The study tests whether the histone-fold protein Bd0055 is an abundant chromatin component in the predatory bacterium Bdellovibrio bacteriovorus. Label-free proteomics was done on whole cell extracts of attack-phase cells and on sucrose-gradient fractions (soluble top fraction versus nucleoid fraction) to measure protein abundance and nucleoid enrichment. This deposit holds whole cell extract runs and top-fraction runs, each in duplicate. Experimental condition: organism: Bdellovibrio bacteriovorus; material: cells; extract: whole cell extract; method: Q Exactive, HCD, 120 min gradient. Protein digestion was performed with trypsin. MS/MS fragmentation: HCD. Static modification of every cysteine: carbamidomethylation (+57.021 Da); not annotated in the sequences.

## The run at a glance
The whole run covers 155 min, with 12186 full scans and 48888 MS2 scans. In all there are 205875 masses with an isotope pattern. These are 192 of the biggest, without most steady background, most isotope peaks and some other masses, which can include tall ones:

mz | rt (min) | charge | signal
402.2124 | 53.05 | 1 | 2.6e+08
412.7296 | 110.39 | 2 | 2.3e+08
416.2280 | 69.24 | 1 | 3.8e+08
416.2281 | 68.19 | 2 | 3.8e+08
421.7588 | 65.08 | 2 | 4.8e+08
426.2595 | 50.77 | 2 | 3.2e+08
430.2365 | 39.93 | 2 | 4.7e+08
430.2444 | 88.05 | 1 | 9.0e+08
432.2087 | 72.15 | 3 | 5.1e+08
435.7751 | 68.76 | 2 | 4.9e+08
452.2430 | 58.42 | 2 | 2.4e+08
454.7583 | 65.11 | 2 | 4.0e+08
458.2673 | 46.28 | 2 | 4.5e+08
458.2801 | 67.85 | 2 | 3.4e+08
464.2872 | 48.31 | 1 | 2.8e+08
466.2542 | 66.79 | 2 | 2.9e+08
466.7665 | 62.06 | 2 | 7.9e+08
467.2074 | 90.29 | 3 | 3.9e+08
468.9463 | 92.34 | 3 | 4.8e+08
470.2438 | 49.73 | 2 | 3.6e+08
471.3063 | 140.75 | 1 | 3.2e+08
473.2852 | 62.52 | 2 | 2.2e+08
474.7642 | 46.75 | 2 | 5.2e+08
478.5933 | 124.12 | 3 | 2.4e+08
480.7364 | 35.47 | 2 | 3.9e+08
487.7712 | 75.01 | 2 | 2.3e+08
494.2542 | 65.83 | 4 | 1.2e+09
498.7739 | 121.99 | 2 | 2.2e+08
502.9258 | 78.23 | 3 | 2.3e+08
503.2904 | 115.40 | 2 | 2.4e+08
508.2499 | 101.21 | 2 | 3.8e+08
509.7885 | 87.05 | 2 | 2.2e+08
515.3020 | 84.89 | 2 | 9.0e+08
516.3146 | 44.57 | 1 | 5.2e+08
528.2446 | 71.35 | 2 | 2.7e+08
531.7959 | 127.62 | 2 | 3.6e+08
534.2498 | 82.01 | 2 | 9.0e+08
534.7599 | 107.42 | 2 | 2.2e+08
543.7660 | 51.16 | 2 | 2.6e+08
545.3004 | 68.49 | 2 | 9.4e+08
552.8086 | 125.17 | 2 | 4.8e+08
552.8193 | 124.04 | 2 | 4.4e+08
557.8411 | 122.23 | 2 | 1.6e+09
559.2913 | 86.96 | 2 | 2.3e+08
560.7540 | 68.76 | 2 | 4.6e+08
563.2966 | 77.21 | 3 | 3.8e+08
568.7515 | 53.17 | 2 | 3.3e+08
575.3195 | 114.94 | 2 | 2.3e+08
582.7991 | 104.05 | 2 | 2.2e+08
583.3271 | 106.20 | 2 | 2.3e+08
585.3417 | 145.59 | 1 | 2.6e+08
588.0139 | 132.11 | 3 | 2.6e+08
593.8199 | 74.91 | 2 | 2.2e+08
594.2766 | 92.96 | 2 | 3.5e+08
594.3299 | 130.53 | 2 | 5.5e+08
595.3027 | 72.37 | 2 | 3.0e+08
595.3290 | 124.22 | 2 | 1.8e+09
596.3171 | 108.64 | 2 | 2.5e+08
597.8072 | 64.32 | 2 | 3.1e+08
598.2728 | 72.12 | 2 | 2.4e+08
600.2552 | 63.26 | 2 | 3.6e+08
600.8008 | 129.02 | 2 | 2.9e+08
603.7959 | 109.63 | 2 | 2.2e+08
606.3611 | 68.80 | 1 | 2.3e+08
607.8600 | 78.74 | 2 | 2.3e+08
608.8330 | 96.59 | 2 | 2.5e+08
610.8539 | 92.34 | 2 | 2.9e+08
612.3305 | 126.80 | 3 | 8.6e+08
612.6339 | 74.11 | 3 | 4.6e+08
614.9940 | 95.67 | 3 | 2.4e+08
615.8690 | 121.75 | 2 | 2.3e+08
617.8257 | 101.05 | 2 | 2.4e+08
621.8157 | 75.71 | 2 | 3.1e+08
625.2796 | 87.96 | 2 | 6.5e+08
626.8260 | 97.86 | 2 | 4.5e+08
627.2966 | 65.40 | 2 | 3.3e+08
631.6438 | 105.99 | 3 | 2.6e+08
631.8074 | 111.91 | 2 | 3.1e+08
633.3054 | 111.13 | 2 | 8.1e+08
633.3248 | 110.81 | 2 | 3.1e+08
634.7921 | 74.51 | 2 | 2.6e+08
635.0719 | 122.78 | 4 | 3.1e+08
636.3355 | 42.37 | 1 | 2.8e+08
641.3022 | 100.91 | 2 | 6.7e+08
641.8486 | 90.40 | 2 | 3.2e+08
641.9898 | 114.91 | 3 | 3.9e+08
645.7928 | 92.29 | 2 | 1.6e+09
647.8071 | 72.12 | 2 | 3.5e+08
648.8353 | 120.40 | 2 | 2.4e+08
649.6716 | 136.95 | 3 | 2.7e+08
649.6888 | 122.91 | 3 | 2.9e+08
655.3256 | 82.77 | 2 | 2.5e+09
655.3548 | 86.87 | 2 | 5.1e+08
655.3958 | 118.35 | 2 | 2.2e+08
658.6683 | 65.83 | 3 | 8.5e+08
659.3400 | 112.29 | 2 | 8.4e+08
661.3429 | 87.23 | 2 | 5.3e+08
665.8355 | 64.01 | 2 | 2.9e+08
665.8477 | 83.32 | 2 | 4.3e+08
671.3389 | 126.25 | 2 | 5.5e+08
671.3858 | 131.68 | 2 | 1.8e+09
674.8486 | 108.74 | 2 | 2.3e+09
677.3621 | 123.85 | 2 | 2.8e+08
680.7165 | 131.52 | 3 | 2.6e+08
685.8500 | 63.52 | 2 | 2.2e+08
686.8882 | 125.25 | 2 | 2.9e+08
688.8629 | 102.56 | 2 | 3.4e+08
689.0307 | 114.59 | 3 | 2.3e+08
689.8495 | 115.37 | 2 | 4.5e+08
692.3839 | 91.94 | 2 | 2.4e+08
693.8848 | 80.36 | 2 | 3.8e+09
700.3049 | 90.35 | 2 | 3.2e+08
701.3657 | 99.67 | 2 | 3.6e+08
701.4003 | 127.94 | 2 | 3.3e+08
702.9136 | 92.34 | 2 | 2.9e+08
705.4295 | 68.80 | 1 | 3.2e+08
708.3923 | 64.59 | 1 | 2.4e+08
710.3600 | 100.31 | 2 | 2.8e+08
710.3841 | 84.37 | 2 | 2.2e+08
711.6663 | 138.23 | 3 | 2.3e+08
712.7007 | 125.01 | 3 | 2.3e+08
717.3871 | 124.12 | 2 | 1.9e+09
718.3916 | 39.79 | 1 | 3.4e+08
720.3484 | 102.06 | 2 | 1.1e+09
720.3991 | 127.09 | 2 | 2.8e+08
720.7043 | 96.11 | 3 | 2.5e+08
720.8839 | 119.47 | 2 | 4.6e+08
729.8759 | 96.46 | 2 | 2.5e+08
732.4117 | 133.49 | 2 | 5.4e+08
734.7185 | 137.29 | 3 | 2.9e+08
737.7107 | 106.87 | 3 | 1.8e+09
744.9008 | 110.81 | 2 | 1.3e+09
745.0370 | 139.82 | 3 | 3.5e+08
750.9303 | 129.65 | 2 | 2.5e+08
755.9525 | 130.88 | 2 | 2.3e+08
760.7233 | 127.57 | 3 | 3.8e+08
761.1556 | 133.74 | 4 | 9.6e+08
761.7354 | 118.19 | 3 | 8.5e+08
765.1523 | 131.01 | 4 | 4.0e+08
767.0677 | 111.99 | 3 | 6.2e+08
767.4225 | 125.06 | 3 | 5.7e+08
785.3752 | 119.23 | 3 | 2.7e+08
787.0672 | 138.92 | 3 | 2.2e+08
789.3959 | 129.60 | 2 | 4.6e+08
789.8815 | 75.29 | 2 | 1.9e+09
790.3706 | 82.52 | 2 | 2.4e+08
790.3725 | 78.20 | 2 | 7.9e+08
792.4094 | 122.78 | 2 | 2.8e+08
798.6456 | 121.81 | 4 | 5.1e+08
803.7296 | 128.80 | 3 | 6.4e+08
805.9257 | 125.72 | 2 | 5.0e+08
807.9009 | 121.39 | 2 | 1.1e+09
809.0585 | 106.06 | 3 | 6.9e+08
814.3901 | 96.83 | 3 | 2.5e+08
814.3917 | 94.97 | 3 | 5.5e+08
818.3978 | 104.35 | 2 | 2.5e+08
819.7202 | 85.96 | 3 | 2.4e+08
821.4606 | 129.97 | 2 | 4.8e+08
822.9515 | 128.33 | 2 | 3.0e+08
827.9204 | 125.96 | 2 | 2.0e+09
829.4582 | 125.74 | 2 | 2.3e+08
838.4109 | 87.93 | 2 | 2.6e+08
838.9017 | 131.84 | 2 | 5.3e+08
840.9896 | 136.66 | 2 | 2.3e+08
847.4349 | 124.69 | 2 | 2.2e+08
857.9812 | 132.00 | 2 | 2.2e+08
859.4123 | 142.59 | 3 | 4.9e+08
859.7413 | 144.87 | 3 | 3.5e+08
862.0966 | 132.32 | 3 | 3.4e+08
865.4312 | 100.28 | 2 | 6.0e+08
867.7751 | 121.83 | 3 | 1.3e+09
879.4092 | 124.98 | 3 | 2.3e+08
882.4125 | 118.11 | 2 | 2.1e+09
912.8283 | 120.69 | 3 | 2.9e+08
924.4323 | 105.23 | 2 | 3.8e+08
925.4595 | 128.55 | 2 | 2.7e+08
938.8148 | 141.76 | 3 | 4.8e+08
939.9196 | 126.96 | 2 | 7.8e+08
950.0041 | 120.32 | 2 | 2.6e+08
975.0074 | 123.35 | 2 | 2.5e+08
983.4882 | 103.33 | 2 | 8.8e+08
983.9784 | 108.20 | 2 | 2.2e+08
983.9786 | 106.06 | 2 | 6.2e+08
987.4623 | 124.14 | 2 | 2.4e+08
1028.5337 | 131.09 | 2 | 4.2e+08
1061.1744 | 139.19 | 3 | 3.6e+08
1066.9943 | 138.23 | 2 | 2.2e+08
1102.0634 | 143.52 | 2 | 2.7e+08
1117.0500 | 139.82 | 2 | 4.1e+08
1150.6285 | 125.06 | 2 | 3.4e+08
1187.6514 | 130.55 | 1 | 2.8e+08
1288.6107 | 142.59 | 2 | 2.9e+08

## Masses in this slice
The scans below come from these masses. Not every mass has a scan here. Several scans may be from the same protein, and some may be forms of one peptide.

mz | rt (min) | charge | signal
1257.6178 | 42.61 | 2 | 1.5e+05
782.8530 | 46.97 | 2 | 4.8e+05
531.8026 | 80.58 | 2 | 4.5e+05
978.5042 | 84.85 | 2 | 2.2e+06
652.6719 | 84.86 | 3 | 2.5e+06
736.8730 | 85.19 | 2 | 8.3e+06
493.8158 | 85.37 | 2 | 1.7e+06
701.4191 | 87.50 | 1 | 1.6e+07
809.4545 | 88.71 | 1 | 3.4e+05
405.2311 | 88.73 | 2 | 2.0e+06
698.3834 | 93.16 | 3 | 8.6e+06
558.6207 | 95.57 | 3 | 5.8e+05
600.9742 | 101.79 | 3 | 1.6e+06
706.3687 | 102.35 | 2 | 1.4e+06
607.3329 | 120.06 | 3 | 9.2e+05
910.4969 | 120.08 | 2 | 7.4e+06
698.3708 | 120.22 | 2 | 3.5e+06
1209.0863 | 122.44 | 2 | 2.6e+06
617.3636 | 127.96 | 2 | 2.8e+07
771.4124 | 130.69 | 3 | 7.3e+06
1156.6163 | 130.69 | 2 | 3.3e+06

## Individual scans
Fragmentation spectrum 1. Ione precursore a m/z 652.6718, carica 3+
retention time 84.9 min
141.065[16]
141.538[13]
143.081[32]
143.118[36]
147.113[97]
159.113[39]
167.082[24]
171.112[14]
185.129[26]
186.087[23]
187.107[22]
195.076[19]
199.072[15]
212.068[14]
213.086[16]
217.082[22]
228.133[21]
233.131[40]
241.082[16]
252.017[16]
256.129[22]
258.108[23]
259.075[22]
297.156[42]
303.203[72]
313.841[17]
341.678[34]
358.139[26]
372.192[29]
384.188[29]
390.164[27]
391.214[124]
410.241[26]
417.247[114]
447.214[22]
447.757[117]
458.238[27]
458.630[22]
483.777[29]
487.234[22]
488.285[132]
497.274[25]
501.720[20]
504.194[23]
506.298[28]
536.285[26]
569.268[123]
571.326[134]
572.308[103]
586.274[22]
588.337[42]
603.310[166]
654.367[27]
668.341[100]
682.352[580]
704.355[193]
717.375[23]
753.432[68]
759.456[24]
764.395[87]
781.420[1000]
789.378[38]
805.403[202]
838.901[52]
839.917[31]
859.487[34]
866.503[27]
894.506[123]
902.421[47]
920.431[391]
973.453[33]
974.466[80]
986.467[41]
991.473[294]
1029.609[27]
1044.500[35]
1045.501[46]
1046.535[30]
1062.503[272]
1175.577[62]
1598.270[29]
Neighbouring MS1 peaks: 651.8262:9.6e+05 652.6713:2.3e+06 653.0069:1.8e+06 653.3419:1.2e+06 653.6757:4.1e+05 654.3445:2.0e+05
Proposed peptide: LPAGASGQVLAADTTDANGVK - very high, 98%
Marked peaks: 143.08 -> internal AA, 147.11 -> y1, 185.13 -> internal LA, 186.09 -> internal GQ, 199.07 -> internal DT-H2O, 217.08 -> internal DT, 228.13 -> internal QV, 258.11 -> internal AAD, 297.16 -> internal PAGA, 303.20 -> y3, 384.19 -> internal PAGAS, 410.24 -> b5, 417.25 -> y4, 487.23 -> y10-H2O++, 488.29 -> y5, 497.27 -> b6, 536.29 -> b7-H2O, 586.27 -> y6-NH3, 603.31 -> y6, 682.35 -> b8, 704.36 -> y7, 764.40 -> b9-NH3, 781.42 -> b9, 805.40 -> y8, 894.51 -> b10, 902.42 -> y9-H2O, 920.43 -> y9, 973.45 -> y10-H2O, 991.47 -> y10, 1044.50 -> y11-H2O, 1062.50 -> y11, 1175.58 -> y12

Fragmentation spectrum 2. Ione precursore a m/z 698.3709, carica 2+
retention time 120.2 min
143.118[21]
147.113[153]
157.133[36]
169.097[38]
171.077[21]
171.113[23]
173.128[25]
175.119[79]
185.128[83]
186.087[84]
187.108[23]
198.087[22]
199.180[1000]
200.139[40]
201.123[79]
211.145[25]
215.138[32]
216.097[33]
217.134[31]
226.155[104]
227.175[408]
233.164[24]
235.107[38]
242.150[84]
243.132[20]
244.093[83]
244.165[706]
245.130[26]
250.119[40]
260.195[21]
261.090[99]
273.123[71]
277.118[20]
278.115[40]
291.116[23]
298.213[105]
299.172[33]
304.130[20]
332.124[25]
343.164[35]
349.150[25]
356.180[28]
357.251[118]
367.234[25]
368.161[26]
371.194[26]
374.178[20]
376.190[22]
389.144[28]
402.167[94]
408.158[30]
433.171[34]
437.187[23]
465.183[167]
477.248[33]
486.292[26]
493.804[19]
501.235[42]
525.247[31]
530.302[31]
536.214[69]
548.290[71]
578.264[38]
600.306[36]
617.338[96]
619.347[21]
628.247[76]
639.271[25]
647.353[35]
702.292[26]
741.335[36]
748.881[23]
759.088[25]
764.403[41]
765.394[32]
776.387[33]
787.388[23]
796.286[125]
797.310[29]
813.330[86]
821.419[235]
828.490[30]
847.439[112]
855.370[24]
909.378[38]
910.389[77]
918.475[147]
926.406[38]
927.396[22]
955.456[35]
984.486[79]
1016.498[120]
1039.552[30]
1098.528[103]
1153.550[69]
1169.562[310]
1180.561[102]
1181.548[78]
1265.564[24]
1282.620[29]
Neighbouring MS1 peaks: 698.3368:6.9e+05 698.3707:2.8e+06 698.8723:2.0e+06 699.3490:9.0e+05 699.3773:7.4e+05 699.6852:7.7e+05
Proposed peptide: IIANYGFMEIPK - very high, 99%
Marked peaks: 147.11 -> y1, 157.13 -> internal IA-CO, 185.13 -> internal IA, 186.09 -> internal AN, 199.18 -> a2, 211.15 -> internal IP, 215.14 -> internal EI-CO, 226.16 -> y2-H2O, 227.18 -> b2, 243.13 -> internal EI, 244.17 -> y2, 250.12 -> internal NY-CO, 261.09 -> internal ME, 278.12 -> internal NY, 298.21 -> b3, 299.17 -> internal IAN, 349.15 -> internal ANY, 357.25 -> y3, 368.16 -> internal YGF, 408.16 -> internal FME, 465.18 -> internal GFME, 486.29 -> y4, 600.31 -> y5-NH3, 617.34 -> y5, 764.40 -> y6, 821.42 -> y7, 984.49 -> y8, 1098.53 -> y9, 1169.56 -> y10

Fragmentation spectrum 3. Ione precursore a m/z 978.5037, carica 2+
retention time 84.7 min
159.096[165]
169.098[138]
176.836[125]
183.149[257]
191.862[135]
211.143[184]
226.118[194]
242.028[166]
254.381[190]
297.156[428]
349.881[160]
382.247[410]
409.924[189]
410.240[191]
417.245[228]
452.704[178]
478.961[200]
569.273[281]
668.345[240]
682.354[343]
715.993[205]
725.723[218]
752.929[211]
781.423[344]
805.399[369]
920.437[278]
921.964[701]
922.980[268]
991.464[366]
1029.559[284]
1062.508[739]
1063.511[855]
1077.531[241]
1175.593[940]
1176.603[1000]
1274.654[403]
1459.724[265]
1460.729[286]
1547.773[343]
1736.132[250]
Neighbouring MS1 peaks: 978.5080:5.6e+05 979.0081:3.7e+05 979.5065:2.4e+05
Same neutral mass as scan 1, at another charge and at about the same time. The peaks in common include that scan's b8, b9, y4, y8, y9, y10, y11 and y12.
Proposed peptide: LPAGASGQVLAADTTDANGVK - very high, 99%
Marked peaks: 169.10 -> internal PA, 183.15 -> a2, 211.14 -> b2, 226.12 -> internal PAG, 297.16 -> internal PAGA, 382.25 -> a5, 410.24 -> b5, 417.25 -> y4, 682.35 -> b8, 781.42 -> b9, 805.40 -> y8, 920.44 -> y9, 921.96 -> y20++, 991.46 -> y10, 1062.51 -> y11, 1063.51 -> y11 isotope, 1175.59 -> y12, 1176.60 -> y12 isotope, 1274.65 -> y13, 1459.72 -> y15, 1460.73 -> y15 isotope

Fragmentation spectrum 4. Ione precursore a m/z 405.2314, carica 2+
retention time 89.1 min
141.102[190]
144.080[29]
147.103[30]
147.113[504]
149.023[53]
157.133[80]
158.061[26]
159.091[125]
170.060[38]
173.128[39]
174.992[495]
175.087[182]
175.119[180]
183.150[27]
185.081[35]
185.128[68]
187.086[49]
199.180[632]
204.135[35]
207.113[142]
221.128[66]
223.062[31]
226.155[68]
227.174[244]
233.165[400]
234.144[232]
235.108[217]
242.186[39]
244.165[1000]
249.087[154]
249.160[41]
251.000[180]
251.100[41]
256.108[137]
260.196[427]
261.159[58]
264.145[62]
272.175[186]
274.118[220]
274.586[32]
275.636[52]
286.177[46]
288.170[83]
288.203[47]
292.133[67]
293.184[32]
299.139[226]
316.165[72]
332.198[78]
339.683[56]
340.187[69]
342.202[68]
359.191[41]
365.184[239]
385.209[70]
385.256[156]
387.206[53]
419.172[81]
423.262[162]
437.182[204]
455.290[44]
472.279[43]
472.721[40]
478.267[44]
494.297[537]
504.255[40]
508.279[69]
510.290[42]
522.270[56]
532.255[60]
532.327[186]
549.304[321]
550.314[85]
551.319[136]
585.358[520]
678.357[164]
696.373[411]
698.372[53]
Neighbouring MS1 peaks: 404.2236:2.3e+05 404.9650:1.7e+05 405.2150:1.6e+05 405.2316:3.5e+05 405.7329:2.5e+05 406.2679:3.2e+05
Proposed peptide: LFAIMSK - very high, 99%
Marked peaks: 147.11 -> y1, 233.17 -> a2, 234.14 -> y2, 261.16 -> b2, 332.20 -> b3, 339.68 -> y6-H2O++, 365.18 -> y3, 478.27 -> y4, 549.30 -> y5, 678.36 -> y6-H2O, 696.37 -> y6

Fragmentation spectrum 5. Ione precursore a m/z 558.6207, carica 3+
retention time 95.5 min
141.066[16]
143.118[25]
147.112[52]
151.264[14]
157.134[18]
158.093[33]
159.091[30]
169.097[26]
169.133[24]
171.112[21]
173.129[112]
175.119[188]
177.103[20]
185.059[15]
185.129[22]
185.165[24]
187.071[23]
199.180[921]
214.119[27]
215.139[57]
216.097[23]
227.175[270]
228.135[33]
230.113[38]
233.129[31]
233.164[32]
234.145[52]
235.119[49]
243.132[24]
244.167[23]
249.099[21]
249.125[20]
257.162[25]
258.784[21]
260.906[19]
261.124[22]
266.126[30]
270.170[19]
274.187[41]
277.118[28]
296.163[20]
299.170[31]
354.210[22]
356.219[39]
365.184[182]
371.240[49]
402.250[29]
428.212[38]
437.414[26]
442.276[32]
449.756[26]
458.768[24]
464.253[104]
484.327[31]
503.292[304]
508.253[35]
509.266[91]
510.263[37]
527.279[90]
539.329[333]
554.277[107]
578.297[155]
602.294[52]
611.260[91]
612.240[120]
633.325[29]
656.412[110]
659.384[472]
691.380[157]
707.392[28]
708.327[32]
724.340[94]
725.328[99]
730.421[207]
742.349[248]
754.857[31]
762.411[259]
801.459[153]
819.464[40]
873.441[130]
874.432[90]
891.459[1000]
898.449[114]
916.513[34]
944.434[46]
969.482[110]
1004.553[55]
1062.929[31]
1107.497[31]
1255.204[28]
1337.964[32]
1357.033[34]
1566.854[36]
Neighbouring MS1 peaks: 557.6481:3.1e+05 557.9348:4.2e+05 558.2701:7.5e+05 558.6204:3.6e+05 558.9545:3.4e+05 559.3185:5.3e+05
Proposed peptide: QHTFDLMAAGVTQVR - very high, 99%
Marked peaks: 158.09 -> y1-NH3, 175.12 -> y1, 228.14 -> internal AGV, 249.10 -> b2-NH3, 257.16 -> y2-NH3, 266.13 -> b2, 274.19 -> y2, 299.17 -> internal AAGV, 402.25 -> y3, 503.29 -> y4, 611.26 -> b5-H2O, 612.24 -> b5-NH3, 659.38 -> y6, 724.34 -> b6-H2O, 725.33 -> b6-NH3, 730.42 -> y7, 742.35 -> b6, 801.46 -> y8, 944.43 -> b8
Likely interfering peptide: LIEAINVMSK (2+, m/z 559.32): 147.11 -> y1, 227.18 -> b2, 234.15 -> y2, 356.22 -> b3, 365.18 -> y3, 464.25 -> y4, 578.30 -> y5, 691.38 -> y6, 891.46 -> y8

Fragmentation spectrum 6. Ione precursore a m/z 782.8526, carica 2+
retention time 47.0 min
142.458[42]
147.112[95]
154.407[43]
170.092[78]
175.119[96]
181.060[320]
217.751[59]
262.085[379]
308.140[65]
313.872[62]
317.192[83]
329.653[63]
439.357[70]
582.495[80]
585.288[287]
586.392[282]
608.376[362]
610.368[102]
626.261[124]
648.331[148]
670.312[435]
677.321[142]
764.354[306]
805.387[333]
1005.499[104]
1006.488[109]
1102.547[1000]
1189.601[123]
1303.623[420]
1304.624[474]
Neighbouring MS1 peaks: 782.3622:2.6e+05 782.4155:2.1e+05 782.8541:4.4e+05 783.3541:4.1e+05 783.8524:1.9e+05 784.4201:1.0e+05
Proposed peptide: NM(+15.99)GGSPSIQSGTDAAR - very high, 99%
Marked peaks: 175.12 -> y1, 262.09 -> b2, 317.19 -> y3, 677.32 -> y7, 805.39 -> y8, 1005.50 -> y10, 1102.55 -> y11, 1303.62 -> y14, 1304.62 -> y14 isotope

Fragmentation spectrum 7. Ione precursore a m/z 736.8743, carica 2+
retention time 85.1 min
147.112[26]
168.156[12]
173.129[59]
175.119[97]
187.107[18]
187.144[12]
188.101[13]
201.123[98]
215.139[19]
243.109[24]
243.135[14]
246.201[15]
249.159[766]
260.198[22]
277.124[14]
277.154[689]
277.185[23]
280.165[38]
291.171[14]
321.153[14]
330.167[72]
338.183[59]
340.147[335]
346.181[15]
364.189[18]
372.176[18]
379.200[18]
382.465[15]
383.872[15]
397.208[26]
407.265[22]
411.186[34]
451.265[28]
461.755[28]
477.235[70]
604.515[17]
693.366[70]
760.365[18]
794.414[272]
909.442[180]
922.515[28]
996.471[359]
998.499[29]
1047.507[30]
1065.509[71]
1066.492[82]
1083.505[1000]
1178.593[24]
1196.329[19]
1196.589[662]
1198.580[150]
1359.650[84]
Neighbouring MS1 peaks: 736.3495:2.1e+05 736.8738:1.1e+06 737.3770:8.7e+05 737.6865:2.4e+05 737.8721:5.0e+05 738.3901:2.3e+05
Proposed peptide: IYISSDTNQIYR - very high, 99%
Marked peaks: 173.13 -> internal IS-CO, 175.12 -> y1, 201.12 -> internal IS, 243.11 -> internal NQ, 249.16 -> a2, 277.15 -> b2, 321.15 -> y2-NH3, 338.18 -> y2, 364.19 -> internal YIS, 451.27 -> y3, 693.37 -> y5, 794.41 -> y6, 909.44 -> y7, 996.47 -> y8, 1083.51 -> y9, 1196.59 -> y10, 1359.65 -> y11

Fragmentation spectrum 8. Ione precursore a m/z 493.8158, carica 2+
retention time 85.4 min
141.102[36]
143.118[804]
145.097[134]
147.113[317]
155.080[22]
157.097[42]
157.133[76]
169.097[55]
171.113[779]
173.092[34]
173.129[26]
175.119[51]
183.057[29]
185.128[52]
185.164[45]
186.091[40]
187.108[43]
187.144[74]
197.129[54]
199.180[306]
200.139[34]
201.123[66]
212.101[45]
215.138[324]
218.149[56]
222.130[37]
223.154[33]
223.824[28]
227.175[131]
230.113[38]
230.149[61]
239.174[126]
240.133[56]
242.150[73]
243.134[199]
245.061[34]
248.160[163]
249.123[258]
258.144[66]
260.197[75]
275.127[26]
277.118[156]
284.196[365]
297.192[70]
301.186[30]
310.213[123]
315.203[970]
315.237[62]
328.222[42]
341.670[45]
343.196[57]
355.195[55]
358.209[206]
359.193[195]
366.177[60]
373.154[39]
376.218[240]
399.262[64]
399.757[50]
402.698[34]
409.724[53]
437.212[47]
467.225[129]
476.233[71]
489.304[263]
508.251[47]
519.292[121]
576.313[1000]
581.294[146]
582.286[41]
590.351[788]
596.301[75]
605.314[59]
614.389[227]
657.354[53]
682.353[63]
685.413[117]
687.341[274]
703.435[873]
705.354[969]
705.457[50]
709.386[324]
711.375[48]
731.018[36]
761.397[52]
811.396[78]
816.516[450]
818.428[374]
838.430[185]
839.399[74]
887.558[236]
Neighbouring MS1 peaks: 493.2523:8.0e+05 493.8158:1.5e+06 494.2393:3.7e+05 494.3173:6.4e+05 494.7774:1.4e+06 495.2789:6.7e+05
Proposed peptide: VAILTIQTK - very high, 99%
Marked peaks: 143.12 -> a2, 147.11 -> y1, 171.11 -> b2, 230.15 -> y2-H2O, 248.16 -> y2, 284.20 -> b3, 310.21 -> internal ILT-H2O, 328.22 -> internal ILT, 343.20 -> internal TIQ, 358.21 -> y3-H2O, 359.19 -> y3-NH3, 376.22 -> y3, 399.26 -> internal AILT, 399.76 -> y7-H2O++, 489.30 -> y4, 590.35 -> y5, 703.44 -> y6, 816.52 -> y7, 887.56 -> y8
Likely interfering peptide: GLIEGGFPAK (2+, m/z 494.78): 218.15 -> y2, 315.20 -> y3, 519.29 -> y5, 576.31 -> y6, 705.35 -> y7

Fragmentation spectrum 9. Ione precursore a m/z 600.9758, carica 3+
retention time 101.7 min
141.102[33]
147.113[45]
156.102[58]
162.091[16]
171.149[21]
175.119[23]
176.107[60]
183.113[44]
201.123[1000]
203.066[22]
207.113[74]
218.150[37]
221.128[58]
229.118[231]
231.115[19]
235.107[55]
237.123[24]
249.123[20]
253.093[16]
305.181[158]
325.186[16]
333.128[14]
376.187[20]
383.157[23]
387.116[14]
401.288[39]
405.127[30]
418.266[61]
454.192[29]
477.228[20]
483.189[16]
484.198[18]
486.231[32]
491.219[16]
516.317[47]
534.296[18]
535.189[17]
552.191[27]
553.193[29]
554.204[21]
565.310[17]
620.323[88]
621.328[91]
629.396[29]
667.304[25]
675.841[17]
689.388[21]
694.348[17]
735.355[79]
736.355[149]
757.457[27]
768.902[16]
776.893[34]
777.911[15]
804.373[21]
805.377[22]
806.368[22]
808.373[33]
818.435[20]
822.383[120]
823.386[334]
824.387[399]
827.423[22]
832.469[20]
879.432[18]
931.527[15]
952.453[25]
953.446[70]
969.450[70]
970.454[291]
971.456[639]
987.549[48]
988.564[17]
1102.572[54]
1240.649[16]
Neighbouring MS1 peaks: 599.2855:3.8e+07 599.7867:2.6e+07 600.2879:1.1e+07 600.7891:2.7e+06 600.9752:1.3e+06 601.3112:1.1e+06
Proposed peptide: FTAIEHDTEQIDLLR - high, 90%
Marked peaks: 175.12 -> y1, 221.13 -> a2, 231.12 -> b2-H2O, 249.12 -> b2, 401.29 -> y3, 516.32 -> y4, 620.32 -> y10++, 629.40 -> y5, 675.84 -> y11-H2O++, 757.46 -> y6, 776.89 -> y13++, 805.38 -> b14-NH3++, 818.44 -> y14-H2O++, 827.42 -> y14++, 987.55 -> y8, 1102.57 -> y9

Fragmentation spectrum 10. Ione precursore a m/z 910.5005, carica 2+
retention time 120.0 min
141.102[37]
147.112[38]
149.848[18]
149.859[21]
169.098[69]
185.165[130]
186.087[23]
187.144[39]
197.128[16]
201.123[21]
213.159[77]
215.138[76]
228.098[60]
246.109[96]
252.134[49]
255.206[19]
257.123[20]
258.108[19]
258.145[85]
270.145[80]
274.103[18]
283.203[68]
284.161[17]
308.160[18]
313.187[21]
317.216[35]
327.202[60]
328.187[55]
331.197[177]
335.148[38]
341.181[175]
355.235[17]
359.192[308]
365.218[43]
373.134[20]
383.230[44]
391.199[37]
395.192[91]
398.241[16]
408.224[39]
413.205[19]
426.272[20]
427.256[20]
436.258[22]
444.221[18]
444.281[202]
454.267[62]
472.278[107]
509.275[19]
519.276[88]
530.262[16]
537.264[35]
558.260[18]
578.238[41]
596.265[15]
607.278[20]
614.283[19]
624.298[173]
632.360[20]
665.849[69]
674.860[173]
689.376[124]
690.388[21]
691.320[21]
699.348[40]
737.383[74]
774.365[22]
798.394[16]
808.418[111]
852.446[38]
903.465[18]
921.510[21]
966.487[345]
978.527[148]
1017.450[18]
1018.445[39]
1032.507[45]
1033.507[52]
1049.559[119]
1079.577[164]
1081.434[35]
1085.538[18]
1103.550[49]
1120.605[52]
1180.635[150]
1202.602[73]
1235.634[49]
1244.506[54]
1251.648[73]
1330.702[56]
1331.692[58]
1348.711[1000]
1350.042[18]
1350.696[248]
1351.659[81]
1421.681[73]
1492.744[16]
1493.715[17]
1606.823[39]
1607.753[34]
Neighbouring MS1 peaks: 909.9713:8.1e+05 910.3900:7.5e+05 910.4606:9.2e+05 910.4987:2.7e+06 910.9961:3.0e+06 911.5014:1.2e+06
Proposed peptide: ITSGLPATLGGYGISDAVK - high, 90%
Marked peaks: 141.10 -> internal PA-CO, 147.11 -> y1, 169.10 -> internal PA, 187.14 -> a2, 197.13 -> b2-H2O, 201.12 -> internal IS, 215.14 -> b2, 228.10 -> internal TSG-H2O, 246.11 -> internal TSG, 252.13 -> internal PAT-H2O, 258.15 -> internal SGL, 270.15 -> internal PAT, 274.10 -> internal SDA, 284.16 -> b3-H2O, 317.22 -> y3, 331.20 -> a4, 341.18 -> b4-H2O, 359.19 -> b4, 383.23 -> internal LPAT, 391.20 -> internal LGGY, 444.28 -> a5, 454.27 -> b5-H2O, 472.28 -> b5, 519.28 -> y5, 632.36 -> y6, 665.85 -> y14-H2O++, 674.86 -> y14++, 689.38 -> y7, 852.45 -> y8, 966.49 -> y10, 1079.58 -> y11, 1251.65 -> y13, 1330.70 -> y14-H2O, 1331.69 -> y14-NH3, 1348.71 -> y14

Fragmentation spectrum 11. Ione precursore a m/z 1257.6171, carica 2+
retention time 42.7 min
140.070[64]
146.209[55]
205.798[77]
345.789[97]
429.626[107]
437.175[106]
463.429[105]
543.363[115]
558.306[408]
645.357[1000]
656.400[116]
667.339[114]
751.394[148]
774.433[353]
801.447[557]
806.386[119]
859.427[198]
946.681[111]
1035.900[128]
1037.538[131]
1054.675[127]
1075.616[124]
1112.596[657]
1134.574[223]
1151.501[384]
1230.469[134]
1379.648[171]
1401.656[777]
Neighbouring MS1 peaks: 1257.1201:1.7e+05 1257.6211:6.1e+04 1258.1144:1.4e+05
Proposed peptide: unidentified

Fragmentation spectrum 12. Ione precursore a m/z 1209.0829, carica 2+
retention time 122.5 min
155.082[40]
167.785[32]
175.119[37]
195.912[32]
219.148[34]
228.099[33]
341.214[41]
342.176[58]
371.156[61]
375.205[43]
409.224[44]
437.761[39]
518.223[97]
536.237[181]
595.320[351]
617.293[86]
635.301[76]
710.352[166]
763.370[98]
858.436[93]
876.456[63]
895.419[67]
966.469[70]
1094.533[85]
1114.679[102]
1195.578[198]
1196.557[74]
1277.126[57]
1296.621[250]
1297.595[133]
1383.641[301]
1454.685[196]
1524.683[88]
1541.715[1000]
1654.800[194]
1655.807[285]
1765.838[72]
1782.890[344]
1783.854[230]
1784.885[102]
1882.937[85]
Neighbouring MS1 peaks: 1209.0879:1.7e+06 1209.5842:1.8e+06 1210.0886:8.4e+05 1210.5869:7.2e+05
Proposed peptide: TATDFVQISASTTQANADSVFSR - very high, 99%
Marked peaks: 155.08 -> b2-H2O, 175.12 -> y1, 371.16 -> b4-H2O, 375.21 -> internal FVQ, 409.22 -> y3, 518.22 -> b5-H2O, 536.24 -> b5, 595.32 -> y5, 617.29 -> b6-H2O, 635.30 -> b6, 710.35 -> y6, 763.37 -> b7, 858.44 -> b8-H2O, 876.46 -> b8, 895.42 -> y8, 966.47 -> y9, 1094.53 -> y10, 1195.58 -> y11, 1296.62 -> y12, 1383.64 -> y13, 1454.69 -> y14, 1524.68 -> y15-NH3, 1541.72 -> y15, 1654.80 -> y16, 1655.81 -> y16 isotope, 1765.84 -> y17-NH3, 1782.89 -> y17

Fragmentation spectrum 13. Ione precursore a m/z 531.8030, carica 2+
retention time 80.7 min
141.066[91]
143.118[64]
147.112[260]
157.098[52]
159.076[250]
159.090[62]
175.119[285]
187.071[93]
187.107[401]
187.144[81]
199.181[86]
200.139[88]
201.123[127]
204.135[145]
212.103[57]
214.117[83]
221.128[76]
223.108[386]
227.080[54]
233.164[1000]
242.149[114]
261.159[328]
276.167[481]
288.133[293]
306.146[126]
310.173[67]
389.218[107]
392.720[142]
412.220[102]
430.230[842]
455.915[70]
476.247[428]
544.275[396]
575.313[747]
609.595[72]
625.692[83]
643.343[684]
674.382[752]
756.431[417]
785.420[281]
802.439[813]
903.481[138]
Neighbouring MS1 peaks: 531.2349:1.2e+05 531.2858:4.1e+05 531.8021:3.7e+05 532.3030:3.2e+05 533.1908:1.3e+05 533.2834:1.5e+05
Proposed peptide: FLQVVAETR - very high, 99%
Marked peaks: 175.12 -> y1, 233.16 -> a2, 242.15 -> internal LQ, 261.16 -> b2, 276.17 -> y2, 389.22 -> b3, 392.72 -> y7-H2O++, 476.25 -> y4, 575.31 -> y5, 674.38 -> y6, 785.42 -> y7-NH3, 802.44 -> y7
Likely interfering peptide: GTFLVNPEGK (2+, m/z 531.29): 147.11 -> y1, 159.08 -> b2, 204.14 -> y2, 306.15 -> b3, 430.23 -> y4, 544.28 -> y5, 643.34 -> y6

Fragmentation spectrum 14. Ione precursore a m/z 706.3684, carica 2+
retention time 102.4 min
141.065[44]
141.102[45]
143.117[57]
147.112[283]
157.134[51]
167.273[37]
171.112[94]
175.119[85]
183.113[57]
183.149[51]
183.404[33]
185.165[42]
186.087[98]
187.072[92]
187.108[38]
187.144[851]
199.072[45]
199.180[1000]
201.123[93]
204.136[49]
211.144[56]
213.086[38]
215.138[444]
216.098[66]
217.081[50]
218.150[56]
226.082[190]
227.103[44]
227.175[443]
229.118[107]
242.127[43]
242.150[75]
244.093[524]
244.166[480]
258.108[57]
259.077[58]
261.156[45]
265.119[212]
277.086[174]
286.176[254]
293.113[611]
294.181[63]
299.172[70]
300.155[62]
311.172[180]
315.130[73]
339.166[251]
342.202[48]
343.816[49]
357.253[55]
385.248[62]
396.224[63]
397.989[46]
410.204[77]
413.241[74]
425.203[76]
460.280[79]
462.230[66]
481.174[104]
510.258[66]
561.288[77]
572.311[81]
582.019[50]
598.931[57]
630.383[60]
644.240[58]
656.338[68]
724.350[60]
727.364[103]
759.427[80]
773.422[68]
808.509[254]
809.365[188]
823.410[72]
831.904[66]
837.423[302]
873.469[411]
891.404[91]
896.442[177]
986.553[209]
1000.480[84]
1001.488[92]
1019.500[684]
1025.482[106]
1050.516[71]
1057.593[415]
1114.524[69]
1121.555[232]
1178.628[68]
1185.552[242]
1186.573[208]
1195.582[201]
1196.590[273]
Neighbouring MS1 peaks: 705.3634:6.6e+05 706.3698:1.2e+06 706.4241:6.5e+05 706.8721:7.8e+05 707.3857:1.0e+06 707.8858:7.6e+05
Against scan 2, the neutral mass is about 15.99 Da heavier. The peaks in common include that scan's b2, y1, y2 and y3. Shifted by that mass: that scan's y7 to 837.42, y8 to 1000.48, y9 to 1114.52, y10 to 1185.55.
Proposed peptide: IIANYGFM(+15.99)EIPK - very high, 99%
Marked peaks: 147.11 -> y1, 199.18 -> a2, 227.18 -> b2, 244.17 -> y2, 299.17 -> internal IAN, 357.25 -> y3, 410.20 -> y7-H2O++, 481.17 -> internal GFM(+15.99)E, 773.42 -> y7-CH4SO, 837.42 -> y7, 1000.48 -> y8, 1001.49 -> y8 isotope, 1114.52 -> y9, 1185.55 -> y10

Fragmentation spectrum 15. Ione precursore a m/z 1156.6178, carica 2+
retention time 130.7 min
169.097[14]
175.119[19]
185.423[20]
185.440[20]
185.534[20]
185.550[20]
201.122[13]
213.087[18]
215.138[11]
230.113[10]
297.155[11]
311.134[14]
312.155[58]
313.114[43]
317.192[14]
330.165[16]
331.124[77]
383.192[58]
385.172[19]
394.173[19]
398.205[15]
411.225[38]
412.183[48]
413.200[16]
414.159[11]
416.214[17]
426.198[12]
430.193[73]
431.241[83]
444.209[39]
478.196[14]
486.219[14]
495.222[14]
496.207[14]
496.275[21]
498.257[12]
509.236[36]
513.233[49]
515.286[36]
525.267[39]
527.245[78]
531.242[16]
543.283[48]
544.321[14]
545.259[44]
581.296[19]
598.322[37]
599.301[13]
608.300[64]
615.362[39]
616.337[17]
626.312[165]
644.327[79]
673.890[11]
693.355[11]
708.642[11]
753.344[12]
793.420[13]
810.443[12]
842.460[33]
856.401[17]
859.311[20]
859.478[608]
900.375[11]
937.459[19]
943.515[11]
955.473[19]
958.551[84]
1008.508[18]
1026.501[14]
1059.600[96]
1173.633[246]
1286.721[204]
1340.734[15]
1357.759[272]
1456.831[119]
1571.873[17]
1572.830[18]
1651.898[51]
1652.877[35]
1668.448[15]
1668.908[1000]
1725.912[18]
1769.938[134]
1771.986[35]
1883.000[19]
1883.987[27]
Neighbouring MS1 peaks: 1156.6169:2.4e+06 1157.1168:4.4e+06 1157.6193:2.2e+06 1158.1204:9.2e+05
Proposed peptide: VGGTDLTPDVAINTVPFAINAAR - very high, 99%
Marked peaks: 175.12 -> y1, 201.12 -> internal TV, 213.09 -> internal PD, 215.14 -> internal LT, 297.16 -> b4-H2O, 312.16 -> internal PDV, 317.19 -> y3, 330.17 -> internal TDL, 331.12 -> internal GGTD, 383.19 -> internal PDVA, 412.18 -> b5-H2O, 413.20 -> internal TPDV, 430.19 -> b5, 431.24 -> y4, 496.28 -> internal PDVAI, 515.29 -> a6, 525.27 -> b6-H2O, 543.28 -> b6, 544.32 -> y5, 598.32 -> y6-NH3, 615.36 -> y6, 626.31 -> b7-H2O, 644.33 -> b7, 842.46 -> y8-NH3, 856.40 -> b9, 859.48 -> y8, 937.46 -> b10-H2O, 955.47 -> b10, 958.55 -> y9, 1008.51 -> b11-H2O, 1026.50 -> b11, 1059.60 -> y10, 1173.63 -> y11, 1286.72 -> y12, 1340.73 -> y13-NH3, 1357.76 -> y13, 1456.83 -> y14, 1571.87 -> y15, 1651.90 -> y16-NH3, 1668.91 -> y16, 1769.94 -> y17

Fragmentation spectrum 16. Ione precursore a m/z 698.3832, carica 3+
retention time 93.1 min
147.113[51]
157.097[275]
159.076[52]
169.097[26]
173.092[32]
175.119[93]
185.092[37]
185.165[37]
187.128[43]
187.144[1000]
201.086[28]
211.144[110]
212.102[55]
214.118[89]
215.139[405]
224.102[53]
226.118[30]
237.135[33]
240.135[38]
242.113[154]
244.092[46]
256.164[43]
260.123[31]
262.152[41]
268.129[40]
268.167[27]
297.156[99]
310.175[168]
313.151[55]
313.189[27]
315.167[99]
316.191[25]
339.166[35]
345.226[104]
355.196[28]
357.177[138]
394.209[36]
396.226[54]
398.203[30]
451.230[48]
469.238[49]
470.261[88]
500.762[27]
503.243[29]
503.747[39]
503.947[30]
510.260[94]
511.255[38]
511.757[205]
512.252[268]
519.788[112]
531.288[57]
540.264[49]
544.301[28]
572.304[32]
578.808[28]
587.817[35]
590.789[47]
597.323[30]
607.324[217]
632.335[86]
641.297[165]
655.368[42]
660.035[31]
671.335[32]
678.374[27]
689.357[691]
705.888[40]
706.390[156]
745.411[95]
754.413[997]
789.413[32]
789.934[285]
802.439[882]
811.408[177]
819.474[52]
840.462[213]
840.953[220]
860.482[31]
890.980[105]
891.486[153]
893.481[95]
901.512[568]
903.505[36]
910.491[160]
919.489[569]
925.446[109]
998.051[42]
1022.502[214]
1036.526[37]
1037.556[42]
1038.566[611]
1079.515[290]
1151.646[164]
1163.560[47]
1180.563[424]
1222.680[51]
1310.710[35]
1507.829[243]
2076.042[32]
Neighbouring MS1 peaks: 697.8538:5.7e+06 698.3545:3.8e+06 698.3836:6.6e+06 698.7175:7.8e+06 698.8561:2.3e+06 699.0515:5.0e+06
Proposed peptide: VGVGTTAPTSALHVIGTGEVAR - very high, 99%
Marked peaks: 157.10 -> b2, 159.08 -> internal GT, 169.10 -> internal AP, 173.09 -> internal TA, 175.12 -> y1, 214.12 -> internal GVG, 237.14 -> internal HV, 242.11 -> internal GTT-H2O, 256.16 -> b3, 260.12 -> internal GTT, 313.19 -> b4, 315.17 -> internal GVGT, 345.23 -> y3, 357.18 -> internal APTS, 396.23 -> b5-H2O, 519.79 -> y10++, 531.29 -> y5, 587.82 -> b13-H2O++, 607.32 -> internal PTSALH, 632.34 -> y6, 655.37 -> y13++, 689.36 -> y7, 705.89 -> y14++, 745.41 -> y15-H2O++, 754.41 -> y15++, 789.93 -> y16++, 802.44 -> y8, 840.46 -> y17++, 890.98 -> y18++, 891.49 -> y18++ isotope, 901.51 -> y9, 910.49 -> y19-H2O++, 919.49 -> y19++, 1037.56 -> b12-H2O, 1038.57 -> y10, 1151.65 -> y11, 1222.68 -> y12, 1507.83 -> y15
Likely interfering peptide: TITGPNGLMAEYK (2+, m/z 697.85): 147.11 -> y1, 215.14 -> b2, 310.18 -> y2, 470.26 -> b5, 641.30 -> y5, 925.45 -> y8, 1022.50 -> y9, 1079.52 -> y10, 1180.56 -> y11

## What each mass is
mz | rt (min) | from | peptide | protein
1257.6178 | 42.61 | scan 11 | unknown | -
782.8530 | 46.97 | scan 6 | NM(+15.99)GGSPSIQSGTDAAR | Cell wall surface anchor family protein (Q6MIH5)
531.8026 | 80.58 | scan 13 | FLQVVAETR | Glutathione-regulated K+ efflux antiporter (Q6MQ29)
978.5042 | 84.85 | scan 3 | LPAGASGQVLAADTTDANGVK | Cell wall surface anchor family protein (Q6MIH5)
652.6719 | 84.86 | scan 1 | LPAGASGQVLAADTTDANGVK | Cell wall surface anchor family protein (Q6MIH5)
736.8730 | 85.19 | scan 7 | IYISSDTNQIYR | Cell wall surface anchor family protein (Q6MIH5)
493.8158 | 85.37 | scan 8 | VAILTIQTK | kup
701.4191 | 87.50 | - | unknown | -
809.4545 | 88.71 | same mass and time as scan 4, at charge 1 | LFAIMSK | kup
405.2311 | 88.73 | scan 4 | LFAIMSK | kup
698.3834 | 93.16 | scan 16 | VGVGTTAPTSALHVIGTGEVAR | Cell wall surface anchor family protein (Q6MIH5)
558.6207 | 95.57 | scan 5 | QHTFDLMAAGVTQVR | Glutathione-regulated K+ efflux antiporter (Q6MQ29)
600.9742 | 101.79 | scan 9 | FTAIEHDTEQIDLLR | Glutathione-regulated K+ efflux antiporter (Q6MQ29)
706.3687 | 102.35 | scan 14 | IIANYGFM(+15.99)EIPK | kup
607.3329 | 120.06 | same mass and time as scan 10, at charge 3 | ITSGLPATLGGYGISDAVK | Cell wall surface anchor family protein (Q6MIH5)
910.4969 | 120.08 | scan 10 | ITSGLPATLGGYGISDAVK | Cell wall surface anchor family protein (Q6MIH5)
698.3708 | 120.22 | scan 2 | IIANYGFMEIPK | kup
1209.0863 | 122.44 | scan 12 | TATDFVQISASTTQANADSVFSR | Cell wall surface anchor family protein (Q6MIH5)
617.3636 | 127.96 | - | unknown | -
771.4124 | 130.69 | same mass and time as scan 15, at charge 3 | VGGTDLTPDVAINTVPFAINAAR | Cell wall surface anchor family protein (Q6MIH5)
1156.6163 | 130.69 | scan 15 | VGGTDLTPDVAINTVPFAINAAR | Cell wall surface anchor family protein (Q6MIH5)

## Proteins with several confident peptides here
- Scans 1, 3, 6, 7, 10, 12, 15 and 16: 7 peptides of Cell wall surface anchor family protein (Bd3182, Q6MIH5). These scans cover residues 124-146, 151-173, 353-387, 396-407, 475-495 and 657-678 of its 922 residues.
- Scans 2, 4, 8 and 14: 3 peptides of Probable potassium transport system protein Kup (kup, Q6MLL0). These scans cover residues 546-554, 577-588 and 638-644 of its 669 residues.
- Scans 5, 9 and 13: 3 peptides of Glutathione-regulated K+ efflux antiporter (Bd0658, Q6MQ29). These scans cover residues 248-256, 473-487 and 549-563 of its 650 residues.